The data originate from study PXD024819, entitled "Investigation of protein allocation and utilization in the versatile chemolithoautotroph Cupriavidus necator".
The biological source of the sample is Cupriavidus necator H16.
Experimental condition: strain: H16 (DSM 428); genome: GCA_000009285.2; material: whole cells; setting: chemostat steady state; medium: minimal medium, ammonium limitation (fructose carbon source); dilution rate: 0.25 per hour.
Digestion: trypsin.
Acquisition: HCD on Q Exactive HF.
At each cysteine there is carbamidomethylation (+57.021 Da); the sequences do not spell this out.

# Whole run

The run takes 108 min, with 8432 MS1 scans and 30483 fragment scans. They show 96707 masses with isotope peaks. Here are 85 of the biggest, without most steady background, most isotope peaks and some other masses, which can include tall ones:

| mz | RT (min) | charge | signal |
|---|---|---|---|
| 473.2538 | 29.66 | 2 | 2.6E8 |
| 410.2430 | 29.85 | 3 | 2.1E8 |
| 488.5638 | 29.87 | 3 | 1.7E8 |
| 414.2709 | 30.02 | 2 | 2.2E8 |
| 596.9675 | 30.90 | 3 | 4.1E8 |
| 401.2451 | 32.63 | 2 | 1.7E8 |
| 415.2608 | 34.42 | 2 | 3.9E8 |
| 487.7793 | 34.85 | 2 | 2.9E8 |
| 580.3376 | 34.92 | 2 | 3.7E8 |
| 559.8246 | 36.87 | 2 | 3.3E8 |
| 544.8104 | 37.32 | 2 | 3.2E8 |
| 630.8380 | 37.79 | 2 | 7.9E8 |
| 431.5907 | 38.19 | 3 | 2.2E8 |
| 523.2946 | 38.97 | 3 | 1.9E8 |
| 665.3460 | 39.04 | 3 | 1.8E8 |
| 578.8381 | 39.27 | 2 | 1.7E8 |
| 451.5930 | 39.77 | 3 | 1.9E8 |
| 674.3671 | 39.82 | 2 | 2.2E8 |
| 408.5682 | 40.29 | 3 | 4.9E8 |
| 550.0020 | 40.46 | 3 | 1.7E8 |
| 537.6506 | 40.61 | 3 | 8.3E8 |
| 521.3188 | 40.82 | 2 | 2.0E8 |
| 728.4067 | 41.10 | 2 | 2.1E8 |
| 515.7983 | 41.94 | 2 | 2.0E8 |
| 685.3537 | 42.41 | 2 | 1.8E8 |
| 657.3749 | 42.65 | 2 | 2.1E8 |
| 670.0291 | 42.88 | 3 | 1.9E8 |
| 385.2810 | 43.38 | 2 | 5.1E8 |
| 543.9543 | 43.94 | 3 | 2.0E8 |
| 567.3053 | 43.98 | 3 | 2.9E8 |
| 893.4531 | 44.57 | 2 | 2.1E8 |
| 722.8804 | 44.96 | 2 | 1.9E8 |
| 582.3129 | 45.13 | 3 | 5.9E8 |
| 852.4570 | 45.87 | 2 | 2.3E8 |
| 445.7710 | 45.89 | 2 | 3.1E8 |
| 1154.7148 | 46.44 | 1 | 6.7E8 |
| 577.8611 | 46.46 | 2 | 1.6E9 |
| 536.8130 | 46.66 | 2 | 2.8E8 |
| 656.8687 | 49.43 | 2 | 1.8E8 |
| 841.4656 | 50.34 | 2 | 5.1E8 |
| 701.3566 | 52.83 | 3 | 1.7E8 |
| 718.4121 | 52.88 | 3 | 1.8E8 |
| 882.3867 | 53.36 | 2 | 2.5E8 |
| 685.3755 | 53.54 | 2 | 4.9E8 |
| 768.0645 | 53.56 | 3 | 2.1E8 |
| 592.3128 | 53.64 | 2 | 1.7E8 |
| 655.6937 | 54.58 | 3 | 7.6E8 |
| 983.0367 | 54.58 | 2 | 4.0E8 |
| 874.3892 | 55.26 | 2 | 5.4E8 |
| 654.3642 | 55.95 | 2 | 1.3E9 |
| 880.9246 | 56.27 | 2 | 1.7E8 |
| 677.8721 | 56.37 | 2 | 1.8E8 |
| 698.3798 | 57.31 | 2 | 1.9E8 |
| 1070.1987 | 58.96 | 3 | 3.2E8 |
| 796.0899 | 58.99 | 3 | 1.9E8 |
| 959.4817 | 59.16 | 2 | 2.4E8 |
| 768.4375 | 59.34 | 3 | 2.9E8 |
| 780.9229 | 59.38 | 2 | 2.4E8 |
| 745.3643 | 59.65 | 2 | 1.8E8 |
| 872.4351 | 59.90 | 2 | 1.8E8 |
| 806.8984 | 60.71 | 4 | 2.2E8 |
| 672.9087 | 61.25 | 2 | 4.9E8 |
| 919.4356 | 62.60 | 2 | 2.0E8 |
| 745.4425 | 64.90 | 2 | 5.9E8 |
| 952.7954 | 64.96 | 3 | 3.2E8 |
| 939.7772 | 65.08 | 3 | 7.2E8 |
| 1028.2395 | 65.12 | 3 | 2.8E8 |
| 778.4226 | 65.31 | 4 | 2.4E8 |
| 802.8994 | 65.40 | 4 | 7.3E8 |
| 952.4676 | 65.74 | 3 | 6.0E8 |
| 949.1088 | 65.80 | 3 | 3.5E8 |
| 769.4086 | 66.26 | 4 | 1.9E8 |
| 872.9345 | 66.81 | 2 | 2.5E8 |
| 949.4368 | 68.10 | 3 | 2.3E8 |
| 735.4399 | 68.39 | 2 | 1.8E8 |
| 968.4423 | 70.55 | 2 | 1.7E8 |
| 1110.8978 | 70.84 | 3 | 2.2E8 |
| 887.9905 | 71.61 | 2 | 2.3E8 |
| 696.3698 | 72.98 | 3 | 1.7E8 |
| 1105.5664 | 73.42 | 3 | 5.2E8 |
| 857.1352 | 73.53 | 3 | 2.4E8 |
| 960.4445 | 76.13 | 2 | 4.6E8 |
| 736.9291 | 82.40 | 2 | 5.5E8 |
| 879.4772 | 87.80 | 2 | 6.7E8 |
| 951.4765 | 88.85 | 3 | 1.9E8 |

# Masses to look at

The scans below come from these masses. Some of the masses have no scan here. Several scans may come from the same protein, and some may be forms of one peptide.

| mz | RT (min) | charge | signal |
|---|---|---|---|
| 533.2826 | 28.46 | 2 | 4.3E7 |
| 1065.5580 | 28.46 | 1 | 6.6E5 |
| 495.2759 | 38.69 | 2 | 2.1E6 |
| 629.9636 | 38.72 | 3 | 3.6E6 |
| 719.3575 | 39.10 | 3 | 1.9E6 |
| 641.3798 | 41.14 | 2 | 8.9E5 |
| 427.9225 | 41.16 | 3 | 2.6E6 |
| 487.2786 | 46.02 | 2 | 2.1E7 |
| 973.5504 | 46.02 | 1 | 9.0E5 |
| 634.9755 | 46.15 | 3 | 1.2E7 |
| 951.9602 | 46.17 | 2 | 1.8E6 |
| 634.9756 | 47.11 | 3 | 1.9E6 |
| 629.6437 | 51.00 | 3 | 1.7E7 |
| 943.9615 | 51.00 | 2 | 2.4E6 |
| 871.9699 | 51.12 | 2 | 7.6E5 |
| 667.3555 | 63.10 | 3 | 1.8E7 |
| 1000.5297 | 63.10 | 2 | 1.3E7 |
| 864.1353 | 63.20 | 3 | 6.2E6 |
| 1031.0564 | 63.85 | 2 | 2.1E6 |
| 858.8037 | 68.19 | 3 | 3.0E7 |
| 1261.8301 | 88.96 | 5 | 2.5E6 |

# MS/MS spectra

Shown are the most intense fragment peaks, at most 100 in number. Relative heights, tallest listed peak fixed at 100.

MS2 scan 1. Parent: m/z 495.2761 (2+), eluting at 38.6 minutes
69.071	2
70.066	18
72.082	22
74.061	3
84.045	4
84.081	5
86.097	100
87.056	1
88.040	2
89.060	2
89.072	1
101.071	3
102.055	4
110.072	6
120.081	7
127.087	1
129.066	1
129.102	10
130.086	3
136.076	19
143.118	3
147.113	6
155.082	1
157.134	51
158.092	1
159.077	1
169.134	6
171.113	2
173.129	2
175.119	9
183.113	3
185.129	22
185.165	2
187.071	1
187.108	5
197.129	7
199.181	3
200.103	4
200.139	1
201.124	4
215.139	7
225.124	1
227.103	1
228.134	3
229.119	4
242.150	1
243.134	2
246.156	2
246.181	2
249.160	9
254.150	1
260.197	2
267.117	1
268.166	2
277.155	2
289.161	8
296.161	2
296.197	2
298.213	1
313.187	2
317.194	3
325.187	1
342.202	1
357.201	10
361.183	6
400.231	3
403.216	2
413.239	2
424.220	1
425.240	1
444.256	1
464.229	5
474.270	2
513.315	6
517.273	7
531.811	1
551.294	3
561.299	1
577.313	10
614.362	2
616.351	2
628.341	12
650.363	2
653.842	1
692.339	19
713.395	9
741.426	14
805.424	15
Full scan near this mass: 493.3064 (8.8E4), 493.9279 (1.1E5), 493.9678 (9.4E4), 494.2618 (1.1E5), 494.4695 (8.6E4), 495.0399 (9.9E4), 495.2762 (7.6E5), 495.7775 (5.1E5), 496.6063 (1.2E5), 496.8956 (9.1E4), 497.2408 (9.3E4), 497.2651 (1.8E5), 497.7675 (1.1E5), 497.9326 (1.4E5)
Ranking:
1. AIIDIM(ox)AAR (almost certain)
Annotated peaks:
* 86.097 = Imm-L/I
* 88.040 = Imm-D
* 157.134 = a_2
* 158.092 = y_1-NH3
* 175.119 = y_1
* 185.129 = b_2
* 201.124 = int. ID-CO
* 229.119 = int. ID
* 246.156 = y_2
* 289.161 = y_5++
* 298.213 = b_3
* 317.194 = y_3
* 342.202 = int. IID
* 400.231 = y_4-CH4SO
* 403.216 = y_7++
* 413.239 = b_4
* 464.229 = y_4
* 513.315 = y_5-CH4SO
* 577.313 = y_5
* 628.341 = y_6-CH4SO
* 692.339 = y_6
* 741.426 = y_7-CH4SO
* 805.424 = y_7

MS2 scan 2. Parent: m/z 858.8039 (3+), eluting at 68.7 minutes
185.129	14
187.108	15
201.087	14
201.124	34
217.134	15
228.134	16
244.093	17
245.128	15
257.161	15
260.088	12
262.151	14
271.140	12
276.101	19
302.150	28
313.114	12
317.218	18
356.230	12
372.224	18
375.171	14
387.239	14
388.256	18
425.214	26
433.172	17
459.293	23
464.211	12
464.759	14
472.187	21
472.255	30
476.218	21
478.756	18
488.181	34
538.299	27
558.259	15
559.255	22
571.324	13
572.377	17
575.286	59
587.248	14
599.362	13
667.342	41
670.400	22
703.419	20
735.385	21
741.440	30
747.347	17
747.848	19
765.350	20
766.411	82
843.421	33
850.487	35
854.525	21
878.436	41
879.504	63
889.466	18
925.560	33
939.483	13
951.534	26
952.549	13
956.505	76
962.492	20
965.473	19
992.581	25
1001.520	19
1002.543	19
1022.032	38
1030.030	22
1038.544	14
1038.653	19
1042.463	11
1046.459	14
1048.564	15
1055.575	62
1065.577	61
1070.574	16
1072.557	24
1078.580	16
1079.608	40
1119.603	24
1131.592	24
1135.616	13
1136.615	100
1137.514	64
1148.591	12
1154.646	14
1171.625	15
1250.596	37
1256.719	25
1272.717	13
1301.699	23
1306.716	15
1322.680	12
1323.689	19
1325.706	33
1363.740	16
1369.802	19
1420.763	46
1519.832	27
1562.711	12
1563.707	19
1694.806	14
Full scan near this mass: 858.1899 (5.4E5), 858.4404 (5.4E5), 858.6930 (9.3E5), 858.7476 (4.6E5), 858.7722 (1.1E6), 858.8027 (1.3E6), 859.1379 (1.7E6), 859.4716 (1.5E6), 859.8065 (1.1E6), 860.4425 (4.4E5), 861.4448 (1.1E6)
Ranking:
1. SLADKVDNLVVGGGIANTFMLAAGLK (almost certain)
Annotated peaks:
* 201.124 = b_2
* 228.134 = int. GGI
* 271.140 = int. VGGG
* 317.218 = y_3
* 388.256 = y_4
* 459.293 = y_5
* 478.756 = b_9++
* 572.377 = y_6
* 703.419 = y_7
* 843.421 = b_8
* 850.487 = y_8
* 939.483 = b_9-NH3
* 951.534 = y_9
* 956.505 = b_9
* 1038.544 = b_10-NH3
* 1055.575 = b_10
* 1065.577 = y_10
* 1136.615 = y_11
* 1154.646 = b_11
* 1306.716 = y_13
* 1325.706 = b_14
* 1363.740 = y_14
* 1420.763 = y_15
* 1519.832 = y_16

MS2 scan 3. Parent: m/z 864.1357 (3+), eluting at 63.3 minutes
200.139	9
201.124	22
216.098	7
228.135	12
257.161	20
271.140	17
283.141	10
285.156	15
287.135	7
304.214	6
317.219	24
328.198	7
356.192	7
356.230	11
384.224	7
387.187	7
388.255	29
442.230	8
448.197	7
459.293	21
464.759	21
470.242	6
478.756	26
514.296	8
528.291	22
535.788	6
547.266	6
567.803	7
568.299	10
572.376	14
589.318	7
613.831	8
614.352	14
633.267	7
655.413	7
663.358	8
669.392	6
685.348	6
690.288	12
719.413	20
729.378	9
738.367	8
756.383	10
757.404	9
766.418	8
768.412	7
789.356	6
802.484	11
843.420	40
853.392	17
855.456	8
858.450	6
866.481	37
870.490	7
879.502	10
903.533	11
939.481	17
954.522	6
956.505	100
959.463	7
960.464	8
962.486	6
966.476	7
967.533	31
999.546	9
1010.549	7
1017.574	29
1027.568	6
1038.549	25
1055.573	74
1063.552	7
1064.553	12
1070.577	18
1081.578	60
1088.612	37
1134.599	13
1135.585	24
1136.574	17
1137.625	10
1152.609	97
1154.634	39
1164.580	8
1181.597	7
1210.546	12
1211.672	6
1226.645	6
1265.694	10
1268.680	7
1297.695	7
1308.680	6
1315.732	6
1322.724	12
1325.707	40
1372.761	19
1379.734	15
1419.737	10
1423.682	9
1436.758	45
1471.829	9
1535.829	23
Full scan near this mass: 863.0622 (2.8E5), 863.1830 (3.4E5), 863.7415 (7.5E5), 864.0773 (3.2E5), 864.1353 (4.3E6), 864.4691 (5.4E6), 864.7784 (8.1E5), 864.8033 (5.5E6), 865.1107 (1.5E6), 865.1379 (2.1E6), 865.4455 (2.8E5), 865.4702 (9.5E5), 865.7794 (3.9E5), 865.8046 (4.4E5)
Relative to scan 2, the neutral mass is about 16.00 Da heavier. Shared peaks include scan 2's b_9++, b_10, b_11, b_14, y_3, y_4, y_5 and y_6. Moved by the same mass: scan 2's y_7 to 719.413, y_8 to 866.481, y_9 to 967.533, y_10 to 1081.578, y_11 to 1152.609.
Ranking:
1. SLADKVDNLVVGGGIANTFM(ox)LAAGLK (almost certain)
Annotated peaks:
* 200.139 = int. NL-CO
* 201.124 = b_2
* 216.098 = int. NT
* 228.135 = int. NL
* 271.140 = int. VGGG
* 285.156 = int. GGGI
* 287.135 = int. ANT
* 317.219 = y_3
* 356.192 = int. GIAN
* 387.187 = b_4
* 388.255 = y_4
* 442.230 = int. VDNL
* 459.293 = y_5
* 470.242 = b_9-NH3++
* 478.756 = b_9++
* 528.291 = b_10++
* 567.803 = y_11-H2O++
* 568.299 = y_11-NH3++
* 572.376 = y_6
* 614.352 = b_6
* 655.413 = y_7-CH4SO
* 663.358 = b_14++
* 719.413 = y_7
* 729.378 = b_7
* 768.412 = y_16++
* 802.484 = y_8-CH4SO
* 843.420 = b_8
* 866.481 = y_8
* 903.533 = y_9-CH4SO
* 939.481 = b_9-NH3
* 956.505 = b_9
* 967.533 = y_9
* 1017.574 = y_10-CH4SO
* 1055.573 = b_10
* 1063.552 = y_10-H2O
* 1064.553 = y_10-NH3
* 1081.578 = y_10
* 1088.612 = y_11-CH4SO
* 1134.599 = y_11-H2O
* 1135.585 = y_11-NH3
* 1137.625 = b_11-NH3
* 1152.609 = y_11
* 1154.634 = b_11
* 1211.672 = b_12
* 1265.694 = y_12
* 1268.680 = b_13
* 1308.680 = b_14-NH3
* 1315.732 = y_14-CH4SO
* 1322.724 = y_13
* 1325.707 = b_14
* 1372.761 = y_15-CH4SO
* 1379.734 = y_14
* 1419.737 = y_15-NH3
* 1436.758 = y_15
* 1471.829 = y_16-CH4SO
* 1535.829 = y_16
Probably mixed in: WFNVVSYGLNAQEDIDYDALEK [z=3] - b_3 448.197, b_4 547.266, y_6 738.367, y_7 853.392, y_8 966.476, y_10 1210.546

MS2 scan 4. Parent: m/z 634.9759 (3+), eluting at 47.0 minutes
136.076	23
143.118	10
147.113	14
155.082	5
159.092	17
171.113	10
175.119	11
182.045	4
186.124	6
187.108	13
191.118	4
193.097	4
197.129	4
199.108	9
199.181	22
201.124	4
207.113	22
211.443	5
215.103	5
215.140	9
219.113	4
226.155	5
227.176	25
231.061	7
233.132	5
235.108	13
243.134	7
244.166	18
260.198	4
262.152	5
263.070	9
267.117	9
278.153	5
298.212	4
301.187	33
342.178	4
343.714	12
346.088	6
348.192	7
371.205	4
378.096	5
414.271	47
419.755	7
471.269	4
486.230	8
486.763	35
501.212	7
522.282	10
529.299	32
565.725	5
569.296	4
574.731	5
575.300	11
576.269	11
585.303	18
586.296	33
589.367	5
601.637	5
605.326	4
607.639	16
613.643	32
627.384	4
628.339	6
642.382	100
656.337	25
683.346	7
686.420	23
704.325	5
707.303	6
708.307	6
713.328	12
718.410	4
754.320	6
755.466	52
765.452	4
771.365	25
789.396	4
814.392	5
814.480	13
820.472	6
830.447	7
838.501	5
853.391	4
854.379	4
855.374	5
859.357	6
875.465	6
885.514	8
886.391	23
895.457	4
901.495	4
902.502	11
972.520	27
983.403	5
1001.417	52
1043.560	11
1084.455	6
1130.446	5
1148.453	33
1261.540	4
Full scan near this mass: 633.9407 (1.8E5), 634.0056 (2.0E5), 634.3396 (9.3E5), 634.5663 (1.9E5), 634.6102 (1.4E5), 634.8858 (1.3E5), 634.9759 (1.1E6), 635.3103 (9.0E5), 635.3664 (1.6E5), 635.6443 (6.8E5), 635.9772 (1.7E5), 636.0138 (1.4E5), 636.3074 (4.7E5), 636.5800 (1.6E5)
Ranking:
1. DVRDVADDDM(ox)ILDIGPK (almost certain)
Annotated peaks:
* 143.118 = int. VA-CO
* 147.113 = y_1
* 155.082 = int. GP
* 171.113 = int. VA
* 187.108 = a_2
* 199.181 = int. IL-CO
* 215.103 = b_2
* 226.155 = y_2-H2O
* 227.176 = int. IL
* 231.061 = int. DD
* 235.108 = b_4-NH3++
* 244.166 = y_2
* 263.070 = int. DM(ox)
* 301.187 = y_3
* 346.088 = int. DDD
* 371.205 = b_3
* 378.096 = int. DDM(ox)
* 414.271 = y_4
* 486.230 = b_4
* 501.212 = b_9++
* 529.299 = y_5
* 565.725 = b_10-H2O++
* 574.731 = b_10++
* 585.303 = b_5
* 613.643 = prec-CH4SO+++
* 628.339 = a_6
* 642.382 = y_6
* 656.337 = b_6
* 755.466 = y_7
* 771.365 = b_7
* 838.501 = y_8-CH4SO
* 886.391 = b_8
* 902.502 = y_8
* 983.403 = b_9-H2O
* 1001.417 = b_9
* 1084.455 = b_10-CH4SO
* 1130.446 = b_10-H2O
* 1148.453 = b_10
* 1261.540 = b_11

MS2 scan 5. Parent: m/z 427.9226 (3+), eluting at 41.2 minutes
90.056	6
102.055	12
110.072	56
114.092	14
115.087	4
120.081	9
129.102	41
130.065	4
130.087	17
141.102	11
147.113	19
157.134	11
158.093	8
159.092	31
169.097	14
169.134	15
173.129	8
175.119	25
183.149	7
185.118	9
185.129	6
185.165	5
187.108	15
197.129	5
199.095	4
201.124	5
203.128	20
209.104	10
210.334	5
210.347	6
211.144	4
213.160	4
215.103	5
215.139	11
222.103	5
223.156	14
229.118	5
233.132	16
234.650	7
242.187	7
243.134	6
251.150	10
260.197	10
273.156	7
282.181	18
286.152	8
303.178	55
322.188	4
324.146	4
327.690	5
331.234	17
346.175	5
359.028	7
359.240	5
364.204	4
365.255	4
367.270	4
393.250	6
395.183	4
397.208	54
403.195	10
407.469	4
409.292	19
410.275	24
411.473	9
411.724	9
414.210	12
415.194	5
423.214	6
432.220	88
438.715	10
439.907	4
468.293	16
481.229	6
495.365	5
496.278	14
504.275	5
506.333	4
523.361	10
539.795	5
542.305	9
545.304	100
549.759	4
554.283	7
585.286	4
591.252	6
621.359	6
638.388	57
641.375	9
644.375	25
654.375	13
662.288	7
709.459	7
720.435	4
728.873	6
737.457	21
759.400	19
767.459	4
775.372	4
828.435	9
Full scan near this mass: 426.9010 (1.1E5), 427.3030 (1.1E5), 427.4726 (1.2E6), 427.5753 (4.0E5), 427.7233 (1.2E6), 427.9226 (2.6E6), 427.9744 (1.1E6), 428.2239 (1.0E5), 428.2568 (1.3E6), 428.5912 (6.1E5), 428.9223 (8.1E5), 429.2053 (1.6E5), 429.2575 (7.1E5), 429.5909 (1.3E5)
Ranking:
1. KLPALDVLEQR (almost certain)
Annotated peaks:
* 102.055 = Imm-E
* 158.093 = y_1-NH3
* 175.119 = y_1
* 197.129 = b_4-NH3++
* 242.187 = b_2
* 273.156 = y_4++
* 282.181 = int. LPA
* 286.152 = y_2-NH3
* 303.178 = y_2
* 393.250 = b_4-NH3
* 397.208 = int. PALD
* 410.275 = b_4
* 414.210 = y_3-H2O
* 415.194 = y_3-NH3
* 432.220 = y_3
* 495.365 = a_5
* 496.278 = int. PALDV
* 506.333 = b_5-NH3
* 523.361 = b_5
* 545.304 = y_4
* 621.359 = b_6-NH3
* 638.388 = b_6
* 644.375 = y_5
* 709.459 = a_7
* 720.435 = b_7-NH3
* 737.457 = b_7
* 759.400 = y_6
Probably mixed in: M(ox)IELDHNALWHALK [z=4] - y_1 147.113, y_2 260.197, y_3 331.234, y_4 468.293, y_5 654.375, y_6 767.459

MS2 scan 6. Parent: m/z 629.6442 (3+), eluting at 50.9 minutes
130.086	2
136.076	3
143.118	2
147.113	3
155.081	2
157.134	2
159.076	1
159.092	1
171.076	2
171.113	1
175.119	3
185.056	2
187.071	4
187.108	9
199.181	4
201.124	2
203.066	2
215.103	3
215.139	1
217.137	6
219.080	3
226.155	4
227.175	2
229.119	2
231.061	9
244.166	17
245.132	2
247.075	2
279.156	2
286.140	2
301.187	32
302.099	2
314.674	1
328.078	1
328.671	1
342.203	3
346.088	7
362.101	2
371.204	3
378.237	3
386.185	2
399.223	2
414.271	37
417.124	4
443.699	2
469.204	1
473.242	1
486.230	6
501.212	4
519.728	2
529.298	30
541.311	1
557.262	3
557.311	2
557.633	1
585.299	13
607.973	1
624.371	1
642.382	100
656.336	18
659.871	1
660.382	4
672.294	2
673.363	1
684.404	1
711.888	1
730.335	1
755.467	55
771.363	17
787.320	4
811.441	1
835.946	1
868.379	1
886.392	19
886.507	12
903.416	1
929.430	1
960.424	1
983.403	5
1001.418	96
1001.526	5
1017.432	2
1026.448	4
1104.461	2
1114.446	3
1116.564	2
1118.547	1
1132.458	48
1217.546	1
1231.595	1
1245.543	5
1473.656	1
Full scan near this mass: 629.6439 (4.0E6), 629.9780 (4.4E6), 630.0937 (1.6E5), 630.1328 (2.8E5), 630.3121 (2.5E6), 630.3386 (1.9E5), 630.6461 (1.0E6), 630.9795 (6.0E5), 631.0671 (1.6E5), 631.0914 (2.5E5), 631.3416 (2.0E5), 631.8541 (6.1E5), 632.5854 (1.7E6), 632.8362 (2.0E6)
Against scan 4, the neutral mass is about 16.00 Da lighter. The peaks in common include that scan's b_9++, y_1, y_2, y_3, y_4, y_5, y_6 and y_7. Shifted by that mass: scan 4's b_10 to 1132.458, b_11 to 1245.543, y_8 to 886.507.
Ranking:
1. DVRDVADDDMILDIGPK (almost certain)
Annotated peaks:
* 130.086 = y_1-NH3
* 143.118 = int. VA-CO
* 147.113 = y_1
* 155.081 = int. GP
* 159.076 = int. AD-CO
* 171.113 = int. VA
* 187.071 = int. AD
* 187.108 = a_2
* 199.181 = int. IL-CO
* 201.124 = int. LD-CO
* 203.066 = int. DD-CO
* 215.103 = b_2
* 217.137 = int. MI-CO
* 219.080 = int. DM-CO
* 226.155 = y_2-H2O
* 227.175 = int. IL
* 229.119 = int. LD
* 231.061 = int. DD
* 244.166 = y_2
* 245.132 = int. MI
* 247.075 = int. DM
* 286.140 = int. DVA
* 301.187 = y_3
* 302.099 = int. ADD
* 328.671 = b_6++
* 342.203 = int. ILD
* 346.088 = int. DDD
* 362.101 = int. DDM
* 371.204 = b_3
* 378.237 = y_7++
* 386.185 = b_7++
* 399.223 = int. LDIG
* 414.271 = y_4
* 417.124 = int. ADDD
* 443.699 = b_8++
* 469.204 = b_4-NH3
* 473.242 = int. DMIL
* 486.230 = b_4
* 501.212 = b_9++
* 529.298 = y_5
* 585.299 = b_5
* 624.371 = y_6-H2O
* 642.382 = y_6
* 656.336 = b_6
* 755.467 = y_7
* 771.363 = b_7
* 868.379 = b_8-H2O
* 886.392 = b_8
* 886.507 = y_8
* 983.403 = b_9-H2O
* 1001.418 = b_9
* 1001.526 = y_9
* 1104.461 = a_10
* 1114.446 = b_10-H2O
* 1116.564 = y_10
* 1132.458 = b_10
* 1217.546 = a_11
* 1231.595 = y_11
* 1245.543 = b_11
* 1473.656 = b_13

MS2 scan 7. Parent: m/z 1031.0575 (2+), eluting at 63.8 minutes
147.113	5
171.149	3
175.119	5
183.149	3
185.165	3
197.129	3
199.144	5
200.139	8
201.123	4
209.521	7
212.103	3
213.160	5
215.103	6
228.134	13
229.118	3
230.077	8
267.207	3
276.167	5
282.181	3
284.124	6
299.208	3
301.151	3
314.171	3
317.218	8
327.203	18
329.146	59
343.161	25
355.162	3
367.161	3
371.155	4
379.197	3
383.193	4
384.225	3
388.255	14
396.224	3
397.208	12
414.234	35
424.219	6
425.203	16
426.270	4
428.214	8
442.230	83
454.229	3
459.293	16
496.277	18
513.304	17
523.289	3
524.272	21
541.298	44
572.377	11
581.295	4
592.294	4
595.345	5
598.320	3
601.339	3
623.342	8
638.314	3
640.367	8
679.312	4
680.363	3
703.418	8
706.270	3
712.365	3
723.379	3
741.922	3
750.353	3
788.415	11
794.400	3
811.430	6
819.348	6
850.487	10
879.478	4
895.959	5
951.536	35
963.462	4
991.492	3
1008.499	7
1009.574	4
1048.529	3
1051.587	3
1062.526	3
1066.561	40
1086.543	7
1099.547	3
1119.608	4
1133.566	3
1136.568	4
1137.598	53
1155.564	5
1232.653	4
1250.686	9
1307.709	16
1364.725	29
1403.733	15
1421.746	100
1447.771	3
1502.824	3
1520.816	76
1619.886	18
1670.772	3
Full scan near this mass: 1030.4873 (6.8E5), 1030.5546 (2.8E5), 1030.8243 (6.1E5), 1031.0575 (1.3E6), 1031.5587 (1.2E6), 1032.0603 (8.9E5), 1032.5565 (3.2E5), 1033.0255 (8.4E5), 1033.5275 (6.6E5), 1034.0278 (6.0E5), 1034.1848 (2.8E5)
Compared with scan 2, this peptide measures about 513.29 Da lighter. The peaks in common include scan 2's y_3, y_4, y_5, y_6, y_7, y_8 and y_9.
Ranking:
1. VDNLVVGGGIAN(deam)TFMLAAGLK (almost certain)
Annotated peaks:
* 147.113 = y_1
* 171.149 = int. VV-CO
* 185.165 = int. LV-CO
* 199.144 = int. VV
* 200.139 = int. NL-CO
* 213.160 = int. LV
* 215.103 = b_2
* 228.134 = int. NL
* 230.077 = int. DN
* 299.208 = y_3-H2O
* 301.151 = a_3
* 317.218 = y_3
* 327.203 = int. NLV
* 329.146 = b_3
* 343.161 = int. DNL
* 388.255 = y_4
* 414.234 = a_4
* 424.219 = b_4-H2O
* 425.203 = b_4-NH3
* 426.270 = int. NLVV
* 442.230 = b_4
* 459.293 = y_5
* 513.304 = a_5
* 523.289 = b_5-H2O
* 524.272 = b_5-NH3
* 541.298 = b_5
* 572.377 = y_6
* 623.342 = b_6-NH3
* 640.367 = b_6
* 680.363 = b_7-NH3
* 703.418 = y_7
* 794.400 = b_9-NH3
* 811.430 = b_9
* 850.487 = y_8
* 951.536 = y_9
* 1066.561 = y_10
* 1137.598 = y_11
* 1250.686 = y_12
* 1307.709 = y_13
* 1364.725 = y_14
* 1403.733 = y_15-H2O
* 1421.746 = y_15
* 1520.816 = y_16
* 1619.886 = y_17

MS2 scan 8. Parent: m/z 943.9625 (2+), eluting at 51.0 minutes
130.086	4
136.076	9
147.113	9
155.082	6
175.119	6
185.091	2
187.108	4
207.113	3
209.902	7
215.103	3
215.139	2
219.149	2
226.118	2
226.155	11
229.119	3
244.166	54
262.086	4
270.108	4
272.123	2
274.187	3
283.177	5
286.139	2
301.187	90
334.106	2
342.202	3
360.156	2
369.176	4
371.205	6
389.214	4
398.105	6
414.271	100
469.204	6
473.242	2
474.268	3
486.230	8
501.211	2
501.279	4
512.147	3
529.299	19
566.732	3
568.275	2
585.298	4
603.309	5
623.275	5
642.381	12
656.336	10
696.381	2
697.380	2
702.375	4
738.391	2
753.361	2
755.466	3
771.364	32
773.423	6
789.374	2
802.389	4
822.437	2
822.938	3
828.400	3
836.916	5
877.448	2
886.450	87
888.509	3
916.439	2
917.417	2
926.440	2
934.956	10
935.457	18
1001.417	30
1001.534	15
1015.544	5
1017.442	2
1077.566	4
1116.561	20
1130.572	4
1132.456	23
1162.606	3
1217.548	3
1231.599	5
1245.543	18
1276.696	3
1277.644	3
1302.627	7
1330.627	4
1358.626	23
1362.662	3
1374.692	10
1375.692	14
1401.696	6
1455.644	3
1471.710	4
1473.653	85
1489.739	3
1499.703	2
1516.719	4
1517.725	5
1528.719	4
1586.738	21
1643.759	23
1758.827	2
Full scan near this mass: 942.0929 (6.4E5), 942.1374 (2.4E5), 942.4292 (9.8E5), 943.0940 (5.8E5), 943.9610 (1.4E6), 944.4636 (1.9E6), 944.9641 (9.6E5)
Same neutral mass as scan 6, at another charge and at about the same time. The peaks in common include scan 6's y_3, y_4, y_5, y_6, y_7, y_9, y_10 and y_11.
Ranking:
1. DVRDVADDDMILDIGPK (almost certain)
Annotated peaks:
* 130.086 = y_1-NH3
* 147.113 = y_1
* 155.082 = int. GP
* 187.108 = a_2
* 215.103 = b_2
* 226.155 = y_2-H2O
* 229.119 = int. LD
* 244.166 = y_2
* 283.177 = y_3-H2O
* 286.139 = int. DVA
* 301.187 = y_3
* 342.202 = int. ILD
* 360.156 = int. DMI
* 371.205 = b_3
* 414.271 = y_4
* 469.204 = b_4-NH3
* 473.242 = int. DMIL
* 486.230 = b_4
* 501.211 = b_9++
* 529.299 = y_5
* 566.732 = b_10++
* 568.275 = b_5-NH3
* 585.298 = b_5
* 623.275 = b_11++
* 642.381 = y_6
* 656.336 = b_6
* 755.466 = y_7
* 771.364 = b_7
* 828.400 = y_15-NH3++
* 836.916 = y_15++
* 877.448 = y_16-H2O++
* 886.450 = y_16++
* 934.956 = prec-H2O++
* 935.457 = prec-NH3++
* 1001.417 = b_9
* 1001.534 = y_9
* 1116.561 = y_10
* 1132.456 = b_10
* 1217.548 = a_11
* 1231.599 = y_11
* 1245.543 = b_11
* 1302.627 = y_12
* 1330.627 = a_12
* 1358.626 = b_12
* 1401.696 = y_13
* 1455.644 = b_13-H2O
* 1473.653 = b_13
* 1499.703 = y_14-NH3
* 1516.719 = y_14
* 1517.725 = y_14 isotope
* 1586.738 = b_14
* 1643.759 = b_15

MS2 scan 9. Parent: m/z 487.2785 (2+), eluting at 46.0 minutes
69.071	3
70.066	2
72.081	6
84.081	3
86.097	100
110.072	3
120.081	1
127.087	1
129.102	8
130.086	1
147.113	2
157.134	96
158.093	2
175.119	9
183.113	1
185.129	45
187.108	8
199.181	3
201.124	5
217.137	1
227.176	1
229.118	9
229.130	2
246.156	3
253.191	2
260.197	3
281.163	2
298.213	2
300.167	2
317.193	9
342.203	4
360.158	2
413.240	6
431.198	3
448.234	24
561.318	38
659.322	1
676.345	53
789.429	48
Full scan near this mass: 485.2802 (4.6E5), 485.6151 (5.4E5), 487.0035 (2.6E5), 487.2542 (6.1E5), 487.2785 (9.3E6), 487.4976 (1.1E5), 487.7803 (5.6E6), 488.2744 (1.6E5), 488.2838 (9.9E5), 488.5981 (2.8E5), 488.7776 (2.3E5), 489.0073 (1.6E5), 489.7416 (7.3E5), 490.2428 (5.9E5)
Against scan 1, this peptide measures about 16.00 Da lighter. Shared peaks include that scan's b_2, b_3, b_4, y_1, y_2 and y_3. Moved by the same mass, divided by the ion's charge: that scan's y_4 to 448.234, y_5 to 561.318, y_5++ to 281.163, y_6 to 676.345, y_7 to 789.429.
Ranking:
1. AIIDIMAAR (almost certain)
Annotated peaks:
* 86.097 = Imm-L/I
* 157.134 = a_2
* 158.093 = y_1-NH3
* 175.119 = y_1
* 185.129 = b_2
* 199.181 = int. II-CO
* 201.124 = int. ID-CO
* 227.176 = int. II
* 229.118 = int. ID
* 229.130 = y_2-NH3
* 246.156 = y_2
* 281.163 = y_5++
* 298.213 = b_3
* 300.167 = y_3-NH3
* 317.193 = y_3
* 342.203 = int. IID
* 360.158 = int. DIM
* 413.240 = b_4
* 431.198 = int. DIMA
* 448.234 = y_4
* 561.318 = y_5
* 659.322 = y_6-NH3
* 676.345 = y_6
* 789.429 = y_7

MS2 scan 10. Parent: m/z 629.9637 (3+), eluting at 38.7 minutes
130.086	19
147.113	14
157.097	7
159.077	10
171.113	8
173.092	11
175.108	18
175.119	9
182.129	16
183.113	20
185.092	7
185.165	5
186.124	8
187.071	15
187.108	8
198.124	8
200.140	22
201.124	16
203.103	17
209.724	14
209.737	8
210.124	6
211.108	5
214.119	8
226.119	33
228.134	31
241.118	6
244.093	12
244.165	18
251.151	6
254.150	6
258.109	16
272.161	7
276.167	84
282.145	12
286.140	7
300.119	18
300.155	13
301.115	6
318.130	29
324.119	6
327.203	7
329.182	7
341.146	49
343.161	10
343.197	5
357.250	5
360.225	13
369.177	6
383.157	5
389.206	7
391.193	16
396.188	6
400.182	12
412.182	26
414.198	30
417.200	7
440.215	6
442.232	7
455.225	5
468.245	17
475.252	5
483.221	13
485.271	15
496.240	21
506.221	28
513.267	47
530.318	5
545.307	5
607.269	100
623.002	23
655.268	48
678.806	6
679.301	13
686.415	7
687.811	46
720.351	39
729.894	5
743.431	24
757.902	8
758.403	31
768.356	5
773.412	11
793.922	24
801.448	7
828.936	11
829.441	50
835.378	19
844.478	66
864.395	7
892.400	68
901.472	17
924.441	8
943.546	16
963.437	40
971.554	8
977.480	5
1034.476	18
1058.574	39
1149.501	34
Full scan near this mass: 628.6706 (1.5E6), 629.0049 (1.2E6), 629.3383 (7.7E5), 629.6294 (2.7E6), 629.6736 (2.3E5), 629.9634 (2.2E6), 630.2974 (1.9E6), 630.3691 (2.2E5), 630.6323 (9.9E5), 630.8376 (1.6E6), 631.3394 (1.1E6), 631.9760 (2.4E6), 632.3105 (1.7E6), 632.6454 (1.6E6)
Ranking:
1. ADLNVPQDAAGDITDDTR as its M+1 isotope (almost certain)
Annotated peaks:
* 159.077 = a_2
* 175.119 = y_1
* 187.071 = b_2
* 244.093 = int. AGD
* 258.109 = int. DAA
* 272.161 = a_3
* 276.167 = y_2
* 282.145 = b_3-H2O
* 286.140 = int. GDI
* 300.155 = b_3
* 327.203 = int. LNV
* 341.146 = int. PQD
* 343.161 = int. DLN
* 391.193 = y_3
* 396.188 = b_4-H2O
* 412.182 = int. PQDA
* 414.198 = b_4
* 440.215 = int. VPQD
* 442.232 = int. DLNV
* 483.221 = int. PQDAA
* 485.271 = a_5
* 496.240 = b_5-NH3
* 506.221 = y_4
* 513.267 = b_5
* 607.269 = y_5
* 678.806 = y_13-H2O++
* 679.301 = y_13-NH3++
* 687.811 = y_13++
* 720.351 = y_6
* 835.378 = y_7
* 892.400 = y_8
* 924.441 = b_9
* 963.437 = y_9
* 1034.476 = y_10
* 1149.501 = y_11

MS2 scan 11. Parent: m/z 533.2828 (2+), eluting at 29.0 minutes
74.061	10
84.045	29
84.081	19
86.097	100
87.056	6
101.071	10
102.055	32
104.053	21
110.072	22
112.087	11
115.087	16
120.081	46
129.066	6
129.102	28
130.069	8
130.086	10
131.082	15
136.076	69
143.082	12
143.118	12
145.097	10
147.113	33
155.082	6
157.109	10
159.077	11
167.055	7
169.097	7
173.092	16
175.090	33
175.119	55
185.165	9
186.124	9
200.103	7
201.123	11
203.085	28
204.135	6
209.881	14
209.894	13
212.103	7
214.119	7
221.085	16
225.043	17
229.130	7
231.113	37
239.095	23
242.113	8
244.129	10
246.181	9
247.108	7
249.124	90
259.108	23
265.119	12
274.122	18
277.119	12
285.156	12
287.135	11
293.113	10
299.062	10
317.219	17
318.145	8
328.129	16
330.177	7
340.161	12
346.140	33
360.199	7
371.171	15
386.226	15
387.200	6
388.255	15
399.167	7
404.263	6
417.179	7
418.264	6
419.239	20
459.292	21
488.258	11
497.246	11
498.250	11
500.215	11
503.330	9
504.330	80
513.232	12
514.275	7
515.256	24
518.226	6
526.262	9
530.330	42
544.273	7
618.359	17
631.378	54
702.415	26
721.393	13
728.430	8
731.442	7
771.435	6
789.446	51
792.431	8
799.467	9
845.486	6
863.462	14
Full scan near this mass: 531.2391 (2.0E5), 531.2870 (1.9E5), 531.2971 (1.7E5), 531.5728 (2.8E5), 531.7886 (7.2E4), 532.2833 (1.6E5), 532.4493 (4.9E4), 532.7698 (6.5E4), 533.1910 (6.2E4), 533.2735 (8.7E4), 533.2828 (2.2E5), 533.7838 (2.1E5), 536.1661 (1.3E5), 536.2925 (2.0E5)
Ranking:
1. EFSATAAAAVK (almost certain)
Annotated peaks:
* 74.061 = Imm-T
* 84.045 = Imm-E-H2O
* 84.081 = Imm-K-NH3
* 102.055 = a_1
* 120.081 = Imm-F
* 129.102 = y_1-H2O
* 130.086 = y_1-NH3
* 147.113 = y_1
* 214.119 = int. AAA
* 244.129 = int. ATA
* 246.181 = y_2
* 249.124 = a_2
* 259.108 = b_2-H2O
* 277.119 = b_2
* 285.156 = int. AAAA
* 317.219 = y_3
* 346.140 = b_3-H2O
* 386.226 = y_9-H2O++
* 388.255 = y_4
* 417.179 = b_4-H2O
* 459.292 = y_5
* 518.226 = b_5-H2O
* 530.330 = y_6
* 631.378 = y_7
* 702.415 = y_8
* 771.435 = y_9-H2O
* 789.446 = y_9
Probably mixed in: EDGKTPAEYEYNIDVTRK [z=4] - y_3 404.263, y_4 503.330, y_5 618.359, y_6 731.442, y_7 845.486

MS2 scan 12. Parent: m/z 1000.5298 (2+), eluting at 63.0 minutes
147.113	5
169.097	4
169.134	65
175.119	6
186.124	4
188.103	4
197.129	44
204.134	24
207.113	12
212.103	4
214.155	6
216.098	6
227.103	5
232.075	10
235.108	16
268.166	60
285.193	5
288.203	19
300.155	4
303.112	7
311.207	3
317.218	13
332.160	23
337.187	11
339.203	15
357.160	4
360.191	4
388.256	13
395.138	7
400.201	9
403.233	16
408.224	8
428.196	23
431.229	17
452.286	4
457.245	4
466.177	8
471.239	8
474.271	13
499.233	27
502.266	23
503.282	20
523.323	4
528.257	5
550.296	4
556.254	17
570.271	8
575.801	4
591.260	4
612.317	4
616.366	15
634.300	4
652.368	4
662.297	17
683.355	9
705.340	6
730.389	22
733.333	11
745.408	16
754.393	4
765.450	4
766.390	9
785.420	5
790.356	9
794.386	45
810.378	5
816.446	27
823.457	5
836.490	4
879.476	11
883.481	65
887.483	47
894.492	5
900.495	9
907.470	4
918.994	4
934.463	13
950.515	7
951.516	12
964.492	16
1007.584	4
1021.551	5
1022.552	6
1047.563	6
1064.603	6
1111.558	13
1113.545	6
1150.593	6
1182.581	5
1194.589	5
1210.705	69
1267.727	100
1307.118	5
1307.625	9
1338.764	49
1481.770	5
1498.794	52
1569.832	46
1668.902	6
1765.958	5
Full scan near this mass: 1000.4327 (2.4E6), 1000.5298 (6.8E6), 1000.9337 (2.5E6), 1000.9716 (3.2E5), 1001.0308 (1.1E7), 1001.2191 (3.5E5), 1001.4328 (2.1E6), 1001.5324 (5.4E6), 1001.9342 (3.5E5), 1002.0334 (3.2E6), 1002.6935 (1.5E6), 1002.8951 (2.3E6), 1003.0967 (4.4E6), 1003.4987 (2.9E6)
Ranking:
1. YAPVACAGPLLAAEIDALGK (almost certain)
Annotated peaks:
* 147.113 = y_1
* 169.097 = int. AP
* 169.134 = int. PV-CO
* 186.124 = y_2-H2O
* 197.129 = int. PV
* 204.134 = y_2
* 207.113 = a_2
* 232.075 = int. AC
* 235.108 = b_2
* 268.166 = int. APV
* 300.155 = int. IDA
* 303.112 = int. ACA
* 317.218 = y_3
* 332.160 = b_3
* 339.203 = int. APVA
* 388.256 = y_4
* 403.233 = a_4
* 428.196 = int. PVAC
* 431.229 = b_4
* 474.271 = a_5
* 499.233 = int. PVACA
* 502.266 = b_5
* 503.282 = y_5
* 556.254 = int. PVACAG
* 616.366 = y_6
* 634.300 = a_6
* 662.297 = b_6
* 705.340 = a_7
* 733.333 = b_7
* 745.408 = y_7
* 785.420 = y_16++
* 790.356 = b_8
* 816.446 = y_8
* 883.481 = y_18++
* 887.483 = y_9
* 918.994 = y_19++
* 1210.705 = y_12
* 1267.727 = y_13
* 1338.764 = y_14
* 1481.770 = y_15-NH3
* 1498.794 = y_15
* 1569.832 = y_16
* 1668.902 = y_17
* 1765.958 = y_18

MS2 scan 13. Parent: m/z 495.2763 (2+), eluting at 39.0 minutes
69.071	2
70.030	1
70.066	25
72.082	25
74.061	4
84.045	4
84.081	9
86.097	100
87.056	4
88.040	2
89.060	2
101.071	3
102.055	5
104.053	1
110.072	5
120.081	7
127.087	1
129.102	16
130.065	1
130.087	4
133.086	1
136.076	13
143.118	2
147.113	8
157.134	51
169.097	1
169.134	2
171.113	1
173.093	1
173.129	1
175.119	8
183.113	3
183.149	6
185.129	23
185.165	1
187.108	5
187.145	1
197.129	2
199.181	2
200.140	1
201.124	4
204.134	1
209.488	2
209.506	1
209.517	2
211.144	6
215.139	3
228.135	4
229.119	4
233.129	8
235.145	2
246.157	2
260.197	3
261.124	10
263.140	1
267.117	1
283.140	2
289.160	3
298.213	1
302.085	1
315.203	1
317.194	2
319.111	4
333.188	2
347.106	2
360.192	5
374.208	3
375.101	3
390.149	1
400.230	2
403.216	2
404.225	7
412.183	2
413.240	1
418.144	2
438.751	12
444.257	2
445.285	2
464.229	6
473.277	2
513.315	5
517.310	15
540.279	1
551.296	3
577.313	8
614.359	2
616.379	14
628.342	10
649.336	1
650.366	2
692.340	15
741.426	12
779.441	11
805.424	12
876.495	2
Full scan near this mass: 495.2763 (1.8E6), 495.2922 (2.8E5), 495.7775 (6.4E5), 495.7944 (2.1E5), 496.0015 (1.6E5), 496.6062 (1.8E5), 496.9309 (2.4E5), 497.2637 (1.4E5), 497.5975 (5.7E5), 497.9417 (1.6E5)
The same precursor as scan 1 and at about the same time. The peaks in common include scan 1's y_2, y_3, y_4, y_5, y_5++, y_6, y_7 and y_7++.
Ranking:
1. AIIDIM(ox)AAR (almost certain)
Annotated peaks:
* 86.097 = Imm-L/I
* 88.040 = Imm-D
* 104.053 = Imm-M
* 157.134 = a_2
* 175.119 = y_1
* 185.129 = b_2
* 246.157 = y_2
* 289.160 = y_5++
* 298.213 = b_3
* 317.194 = y_3
* 400.230 = y_4-CH4SO
* 403.216 = y_7++
* 413.240 = b_4
* 464.229 = y_4
* 513.315 = y_5-CH4SO
* 577.313 = y_5
* 628.342 = y_6-CH4SO
* 692.340 = y_6
* 741.426 = y_7-CH4SO
* 805.424 = y_7
Probably mixed in: LPYVLAASR [z=2] - b_2 211.144, y_3 333.188, b_3 374.208, y_4 404.225, b_4 473.277, y_5 517.310, y_6 616.379, y_7 779.441, y_8 876.495

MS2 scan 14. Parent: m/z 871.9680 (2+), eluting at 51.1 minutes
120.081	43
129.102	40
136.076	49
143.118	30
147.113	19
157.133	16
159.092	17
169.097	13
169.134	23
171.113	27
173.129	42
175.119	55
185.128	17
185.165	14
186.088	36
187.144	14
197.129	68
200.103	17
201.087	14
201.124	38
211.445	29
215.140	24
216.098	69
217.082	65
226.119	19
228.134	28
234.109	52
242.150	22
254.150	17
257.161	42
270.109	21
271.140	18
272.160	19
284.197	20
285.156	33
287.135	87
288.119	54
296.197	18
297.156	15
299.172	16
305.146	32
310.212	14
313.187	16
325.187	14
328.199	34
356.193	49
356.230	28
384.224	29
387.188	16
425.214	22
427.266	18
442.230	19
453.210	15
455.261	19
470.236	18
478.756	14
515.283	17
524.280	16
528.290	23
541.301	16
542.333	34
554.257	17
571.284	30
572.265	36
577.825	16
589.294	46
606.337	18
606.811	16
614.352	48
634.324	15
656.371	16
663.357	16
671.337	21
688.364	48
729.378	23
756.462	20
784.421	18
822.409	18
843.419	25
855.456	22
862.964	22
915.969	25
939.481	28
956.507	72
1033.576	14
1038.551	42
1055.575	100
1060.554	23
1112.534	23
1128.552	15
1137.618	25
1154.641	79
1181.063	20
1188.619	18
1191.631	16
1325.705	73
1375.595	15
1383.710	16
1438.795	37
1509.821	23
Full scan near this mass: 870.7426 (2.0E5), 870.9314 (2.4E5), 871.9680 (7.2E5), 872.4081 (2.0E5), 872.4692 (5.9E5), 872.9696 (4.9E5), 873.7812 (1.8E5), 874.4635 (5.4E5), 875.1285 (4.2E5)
Compared with scan 2, the neutral mass is about 831.47 Da lighter. Recurring here: scan 2's b_2, b_8, b_9, b_9++, b_10, b_11 and b_14. Moved by the same mass: that scan's y_10 to 234.109 (y_2 here), y_11 to 305.146 (y_3 here), y_15 to 589.294 (y_7 here), y_16 to 688.364 (y_8 here).
Ranking:
1. SLADKVDNLVVGGGIANT (almost certain)
Annotated peaks:
* 143.118 = int. GI-CO
* 157.133 = int. LA-CO
* 171.113 = int. GI
* 173.129 = a_2
* 185.128 = int. LA
* 186.088 = int. AN
* 201.124 = b_2
* 216.098 = y_2-H2O
* 217.082 = y_2-NH3
* 228.134 = int. NL
* 234.109 = y_2
* 242.150 = int. GIA
* 254.150 = b_3-H2O
* 271.140 = int. VGGG
* 272.160 = b_3
* 285.156 = int. GGGI
* 287.135 = y_3-H2O
* 288.119 = y_3-NH3
* 299.172 = int. IAN
* 305.146 = y_3
* 313.187 = int. VVGG
* 356.193 = int. GIAN
* 387.188 = b_4
* 442.230 = int. VDNL
* 478.756 = b_9++
* 515.283 = b_5
* 528.290 = b_10++
* 571.284 = y_7-H2O
* 572.265 = y_7-NH3
* 577.825 = b_11++
* 589.294 = y_7
* 606.337 = b_12++
* 614.352 = b_6
* 663.357 = b_14++
* 671.337 = y_8-NH3
* 688.364 = y_8
* 729.378 = b_7
* 843.419 = b_8
* 862.964 = prec-H2O++
* 939.481 = b_9-NH3
* 956.507 = b_9
* 1038.551 = b_10-NH3
* 1055.575 = b_10
* 1137.618 = b_11-NH3
* 1154.641 = b_11
* 1325.705 = b_14
* 1438.795 = b_15
* 1509.821 = b_16

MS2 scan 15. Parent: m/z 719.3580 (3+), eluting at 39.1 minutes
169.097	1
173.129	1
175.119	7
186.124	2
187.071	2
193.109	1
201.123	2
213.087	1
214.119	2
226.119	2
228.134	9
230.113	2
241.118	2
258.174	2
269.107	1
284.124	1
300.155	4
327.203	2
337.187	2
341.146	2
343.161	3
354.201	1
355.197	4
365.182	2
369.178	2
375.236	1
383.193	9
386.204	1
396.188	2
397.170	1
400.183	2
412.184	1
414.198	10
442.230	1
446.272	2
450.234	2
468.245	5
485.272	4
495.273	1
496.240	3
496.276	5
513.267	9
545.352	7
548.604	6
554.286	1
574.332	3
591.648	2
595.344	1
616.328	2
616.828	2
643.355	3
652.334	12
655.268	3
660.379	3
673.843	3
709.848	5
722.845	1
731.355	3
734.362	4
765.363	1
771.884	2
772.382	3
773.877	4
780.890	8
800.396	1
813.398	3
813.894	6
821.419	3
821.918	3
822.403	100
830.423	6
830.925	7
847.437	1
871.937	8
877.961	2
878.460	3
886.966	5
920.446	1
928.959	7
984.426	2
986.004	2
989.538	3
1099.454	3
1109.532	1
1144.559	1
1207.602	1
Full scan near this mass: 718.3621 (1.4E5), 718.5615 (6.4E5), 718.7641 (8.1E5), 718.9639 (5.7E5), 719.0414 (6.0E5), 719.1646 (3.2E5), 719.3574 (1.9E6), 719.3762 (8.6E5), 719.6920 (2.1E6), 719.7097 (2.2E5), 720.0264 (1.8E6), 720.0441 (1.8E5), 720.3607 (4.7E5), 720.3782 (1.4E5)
Ranking:
1. ADLNVPQDAAGDITDDTRIR (almost certain)
Annotated peaks:
* 175.119 = y_1
* 186.124 = int. NV-CO
* 187.071 = b_2
* 214.119 = int. NV
* 226.119 = int. PQ
* 228.134 = int. LN
* 300.155 = b_3
* 327.203 = int. LNV
* 341.146 = int. PQD
* 343.161 = int. DLN
* 386.204 = a_4
* 396.188 = b_4-H2O
* 397.170 = b_4-NH3
* 412.184 = int. PQDA
* 414.198 = b_4
* 442.230 = int. DLNV
* 485.272 = a_5
* 495.273 = y_8++
* 496.240 = b_5-NH3
* 513.267 = b_5
* 545.352 = y_4
* 643.355 = y_5-NH3
* 652.334 = y_12++
* 660.379 = y_5
* 709.848 = y_13++
* 765.363 = y_14-NH3++
* 773.877 = y_14++
* 813.398 = y_15-H2O++
* 813.894 = y_15-NH3++
* 822.403 = y_15++
* 871.937 = y_16++
* 920.446 = y_17-NH3++
* 928.959 = y_17++
* 989.538 = y_8
* 1144.559 = y_10-NH3

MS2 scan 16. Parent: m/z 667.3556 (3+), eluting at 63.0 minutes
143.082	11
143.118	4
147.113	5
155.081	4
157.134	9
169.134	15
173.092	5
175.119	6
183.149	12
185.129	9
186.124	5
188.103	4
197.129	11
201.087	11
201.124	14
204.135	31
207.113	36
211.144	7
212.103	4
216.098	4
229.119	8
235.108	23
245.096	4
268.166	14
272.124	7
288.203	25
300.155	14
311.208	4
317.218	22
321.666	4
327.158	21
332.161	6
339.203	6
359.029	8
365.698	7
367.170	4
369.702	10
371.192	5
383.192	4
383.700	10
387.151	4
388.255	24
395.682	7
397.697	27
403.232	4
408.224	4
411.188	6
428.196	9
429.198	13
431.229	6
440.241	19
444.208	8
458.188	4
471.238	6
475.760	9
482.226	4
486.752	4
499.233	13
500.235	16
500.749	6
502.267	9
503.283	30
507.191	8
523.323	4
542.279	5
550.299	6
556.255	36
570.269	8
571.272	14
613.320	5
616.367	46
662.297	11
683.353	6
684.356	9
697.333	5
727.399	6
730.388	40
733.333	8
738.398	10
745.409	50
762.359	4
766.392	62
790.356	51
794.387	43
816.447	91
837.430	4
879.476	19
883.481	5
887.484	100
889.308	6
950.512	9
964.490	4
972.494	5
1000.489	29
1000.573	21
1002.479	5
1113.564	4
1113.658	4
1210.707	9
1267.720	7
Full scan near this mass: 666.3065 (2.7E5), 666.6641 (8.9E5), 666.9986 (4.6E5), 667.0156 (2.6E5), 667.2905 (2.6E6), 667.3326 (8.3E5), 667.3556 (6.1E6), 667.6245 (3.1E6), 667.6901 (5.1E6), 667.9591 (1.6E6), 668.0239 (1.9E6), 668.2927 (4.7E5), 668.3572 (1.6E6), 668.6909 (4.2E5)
Same neutral mass as scan 12, at another charge and at about the same time. The peaks in common include scan 12's y_5, y_6, y_7, y_8, y_9, y_12, y_13 and y_18++.
Ranking:
1. YAPVACAGPLLAAEIDALGK (almost certain)
Annotated peaks:
* 143.082 = int. AA
* 147.113 = y_1
* 155.081 = int. GP
* 157.134 = int. LA-CO
* 169.134 = int. PV-CO
* 173.092 = int. AE-CO
* 183.149 = int. PL-CO
* 185.129 = int. LA
* 186.124 = y_2-H2O
* 197.129 = int. PV
* 201.087 = int. AE
* 201.124 = int. ID-CO
* 204.135 = y_2
* 207.113 = a_2
* 211.144 = int. PL
* 229.119 = int. ID
* 235.108 = b_2
* 268.166 = int. APV
* 272.124 = int. AAE
* 300.155 = int. IDA
* 317.218 = y_3
* 332.161 = b_3
* 339.203 = int. APVA
* 388.255 = y_4
* 403.232 = a_4
* 428.196 = int. PVAC
* 429.198 = int. AEID
* 431.229 = b_4
* 499.233 = int. PVACA
* 502.267 = b_5
* 503.283 = y_5
* 556.255 = int. PVACAG
* 616.367 = y_6
* 662.297 = b_6
* 727.399 = y_7-H2O
* 733.333 = b_7
* 745.409 = y_7
* 762.359 = a_8
* 790.356 = b_8
* 816.447 = y_8
* 883.481 = y_18++
* 887.484 = y_9
* 972.494 = a_10
* 1000.489 = b_10
* 1000.573 = y_10
* 1113.658 = y_11
* 1210.707 = y_12
* 1267.720 = y_13

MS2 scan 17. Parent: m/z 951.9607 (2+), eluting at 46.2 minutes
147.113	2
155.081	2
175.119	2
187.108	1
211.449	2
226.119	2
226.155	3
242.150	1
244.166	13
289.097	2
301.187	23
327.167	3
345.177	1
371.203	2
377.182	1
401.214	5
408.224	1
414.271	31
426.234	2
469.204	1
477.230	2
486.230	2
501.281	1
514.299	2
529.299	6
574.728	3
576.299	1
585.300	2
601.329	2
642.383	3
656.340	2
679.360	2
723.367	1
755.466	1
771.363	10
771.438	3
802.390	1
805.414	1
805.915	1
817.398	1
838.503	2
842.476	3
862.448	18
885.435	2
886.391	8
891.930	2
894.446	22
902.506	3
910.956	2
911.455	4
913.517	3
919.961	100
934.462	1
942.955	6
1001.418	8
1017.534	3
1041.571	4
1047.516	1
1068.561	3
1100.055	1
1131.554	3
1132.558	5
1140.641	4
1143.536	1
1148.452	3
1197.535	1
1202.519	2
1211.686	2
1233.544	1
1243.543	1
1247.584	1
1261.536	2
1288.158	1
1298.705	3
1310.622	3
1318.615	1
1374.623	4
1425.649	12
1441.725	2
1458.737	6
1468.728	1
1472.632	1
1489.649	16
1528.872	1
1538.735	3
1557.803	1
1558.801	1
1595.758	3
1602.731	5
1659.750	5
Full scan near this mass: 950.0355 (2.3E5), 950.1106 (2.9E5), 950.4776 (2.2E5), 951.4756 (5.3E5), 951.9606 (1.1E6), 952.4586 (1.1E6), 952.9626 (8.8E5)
Same neutral mass as scan 4, at another charge. Shared peaks include scan 4's y_1, y_2, y_3, y_4, y_5, y_6, y_7 and y_8.
Ranking:
1. DVRDVADDDM(ox)ILDIGPK (almost certain)
Annotated peaks:
* 147.113 = y_1
* 155.081 = int. GP
* 187.108 = a_2
* 226.155 = y_2-H2O
* 244.166 = y_2
* 301.187 = y_3
* 371.203 = b_3
* 414.271 = y_4
* 469.204 = b_4-NH3
* 486.230 = b_4
* 529.299 = y_5
* 574.728 = b_10++
* 585.300 = b_5
* 642.383 = y_6
* 656.340 = b_6
* 755.466 = y_7
* 771.363 = b_7
* 838.503 = y_8-CH4SO
* 862.448 = y_16-CH4SO++
* 885.435 = y_16-H2O++
* 886.391 = b_8
* 894.446 = y_16++
* 902.506 = y_8
* 919.961 = prec-CH4SO++
* 942.955 = prec-H2O++
* 1001.418 = b_9
* 1017.534 = y_9
* 1068.561 = y_10-CH4SO
* 1132.558 = y_10
* 1148.452 = b_10
* 1197.535 = b_11-CH4SO
* 1233.544 = a_11
* 1247.584 = y_11
* 1261.536 = b_11
* 1310.622 = b_12-CH4SO
* 1318.615 = y_12
* 1374.623 = b_12
* 1425.649 = b_13-CH4SO
* 1472.632 = b_13-NH3
* 1489.649 = b_13
* 1538.735 = b_14-CH4SO
* 1595.758 = b_15-CH4SO
* 1602.731 = b_14
* 1659.750 = b_15

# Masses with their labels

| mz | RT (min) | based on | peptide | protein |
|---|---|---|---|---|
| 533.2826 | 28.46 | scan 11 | EFSATAAAAVK | cbbKP |
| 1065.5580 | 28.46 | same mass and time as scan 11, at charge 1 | EFSATAAAAVK | cbbKP |
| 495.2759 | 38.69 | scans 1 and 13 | AIIDIM(ox)AAR | cbbKP |
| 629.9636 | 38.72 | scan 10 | ADLNVPQDAAGDITDDTR as its M+1 isotope | cbbKP |
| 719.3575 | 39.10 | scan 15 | ADLNVPQDAAGDITDDTRIR | cbbKP |
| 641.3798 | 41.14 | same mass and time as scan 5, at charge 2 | KLPALDVLEQR | cbbKP |
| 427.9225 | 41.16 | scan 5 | KLPALDVLEQR | cbbKP |
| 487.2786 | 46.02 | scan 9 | AIIDIMAAR | cbbKP |
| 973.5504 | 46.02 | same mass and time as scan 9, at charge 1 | AIIDIMAAR | cbbKP |
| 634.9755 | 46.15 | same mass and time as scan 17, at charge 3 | DVRDVADDDM(ox)ILDIGPK | cbbKP |
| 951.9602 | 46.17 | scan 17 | DVRDVADDDM(ox)ILDIGPK | cbbKP |
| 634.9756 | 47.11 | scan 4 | DVRDVADDDM(ox)ILDIGPK | cbbKP |
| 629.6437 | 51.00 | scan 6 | DVRDVADDDMILDIGPK | cbbKP |
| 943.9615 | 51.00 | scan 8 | DVRDVADDDMILDIGPK | cbbKP |
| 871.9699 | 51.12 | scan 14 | SLADKVDNLVVGGGIANT | cbbKP |
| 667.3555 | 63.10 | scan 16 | YAPVACAGPLLAAEIDALGK | cbbKP |
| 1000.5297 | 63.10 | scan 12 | YAPVACAGPLLAAEIDALGK | cbbKP |
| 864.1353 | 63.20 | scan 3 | SLADKVDNLVVGGGIANTFM(ox)LAAGLK | cbbKP |
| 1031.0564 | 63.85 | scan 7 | VDNLVVGGGIAN(deam)TFMLAAGLK | cbbKP |
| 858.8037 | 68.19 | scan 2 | SLADKVDNLVVGGGIANTFMLAAGLK | cbbKP |
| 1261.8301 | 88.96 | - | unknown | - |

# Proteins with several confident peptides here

- Scans 1, 2, 3, 4, 5, 6, 7, 8, 9, 10, 11, 12, 13, 14, 15, 16 and 17: 10 peptides of Phosphoglycerate kinase, plasmid (cbbKP, P50320). These scans cover residues 38-57, 177-196, 223-248, 264-272, 287-314 and 399-409 of its 412 residues.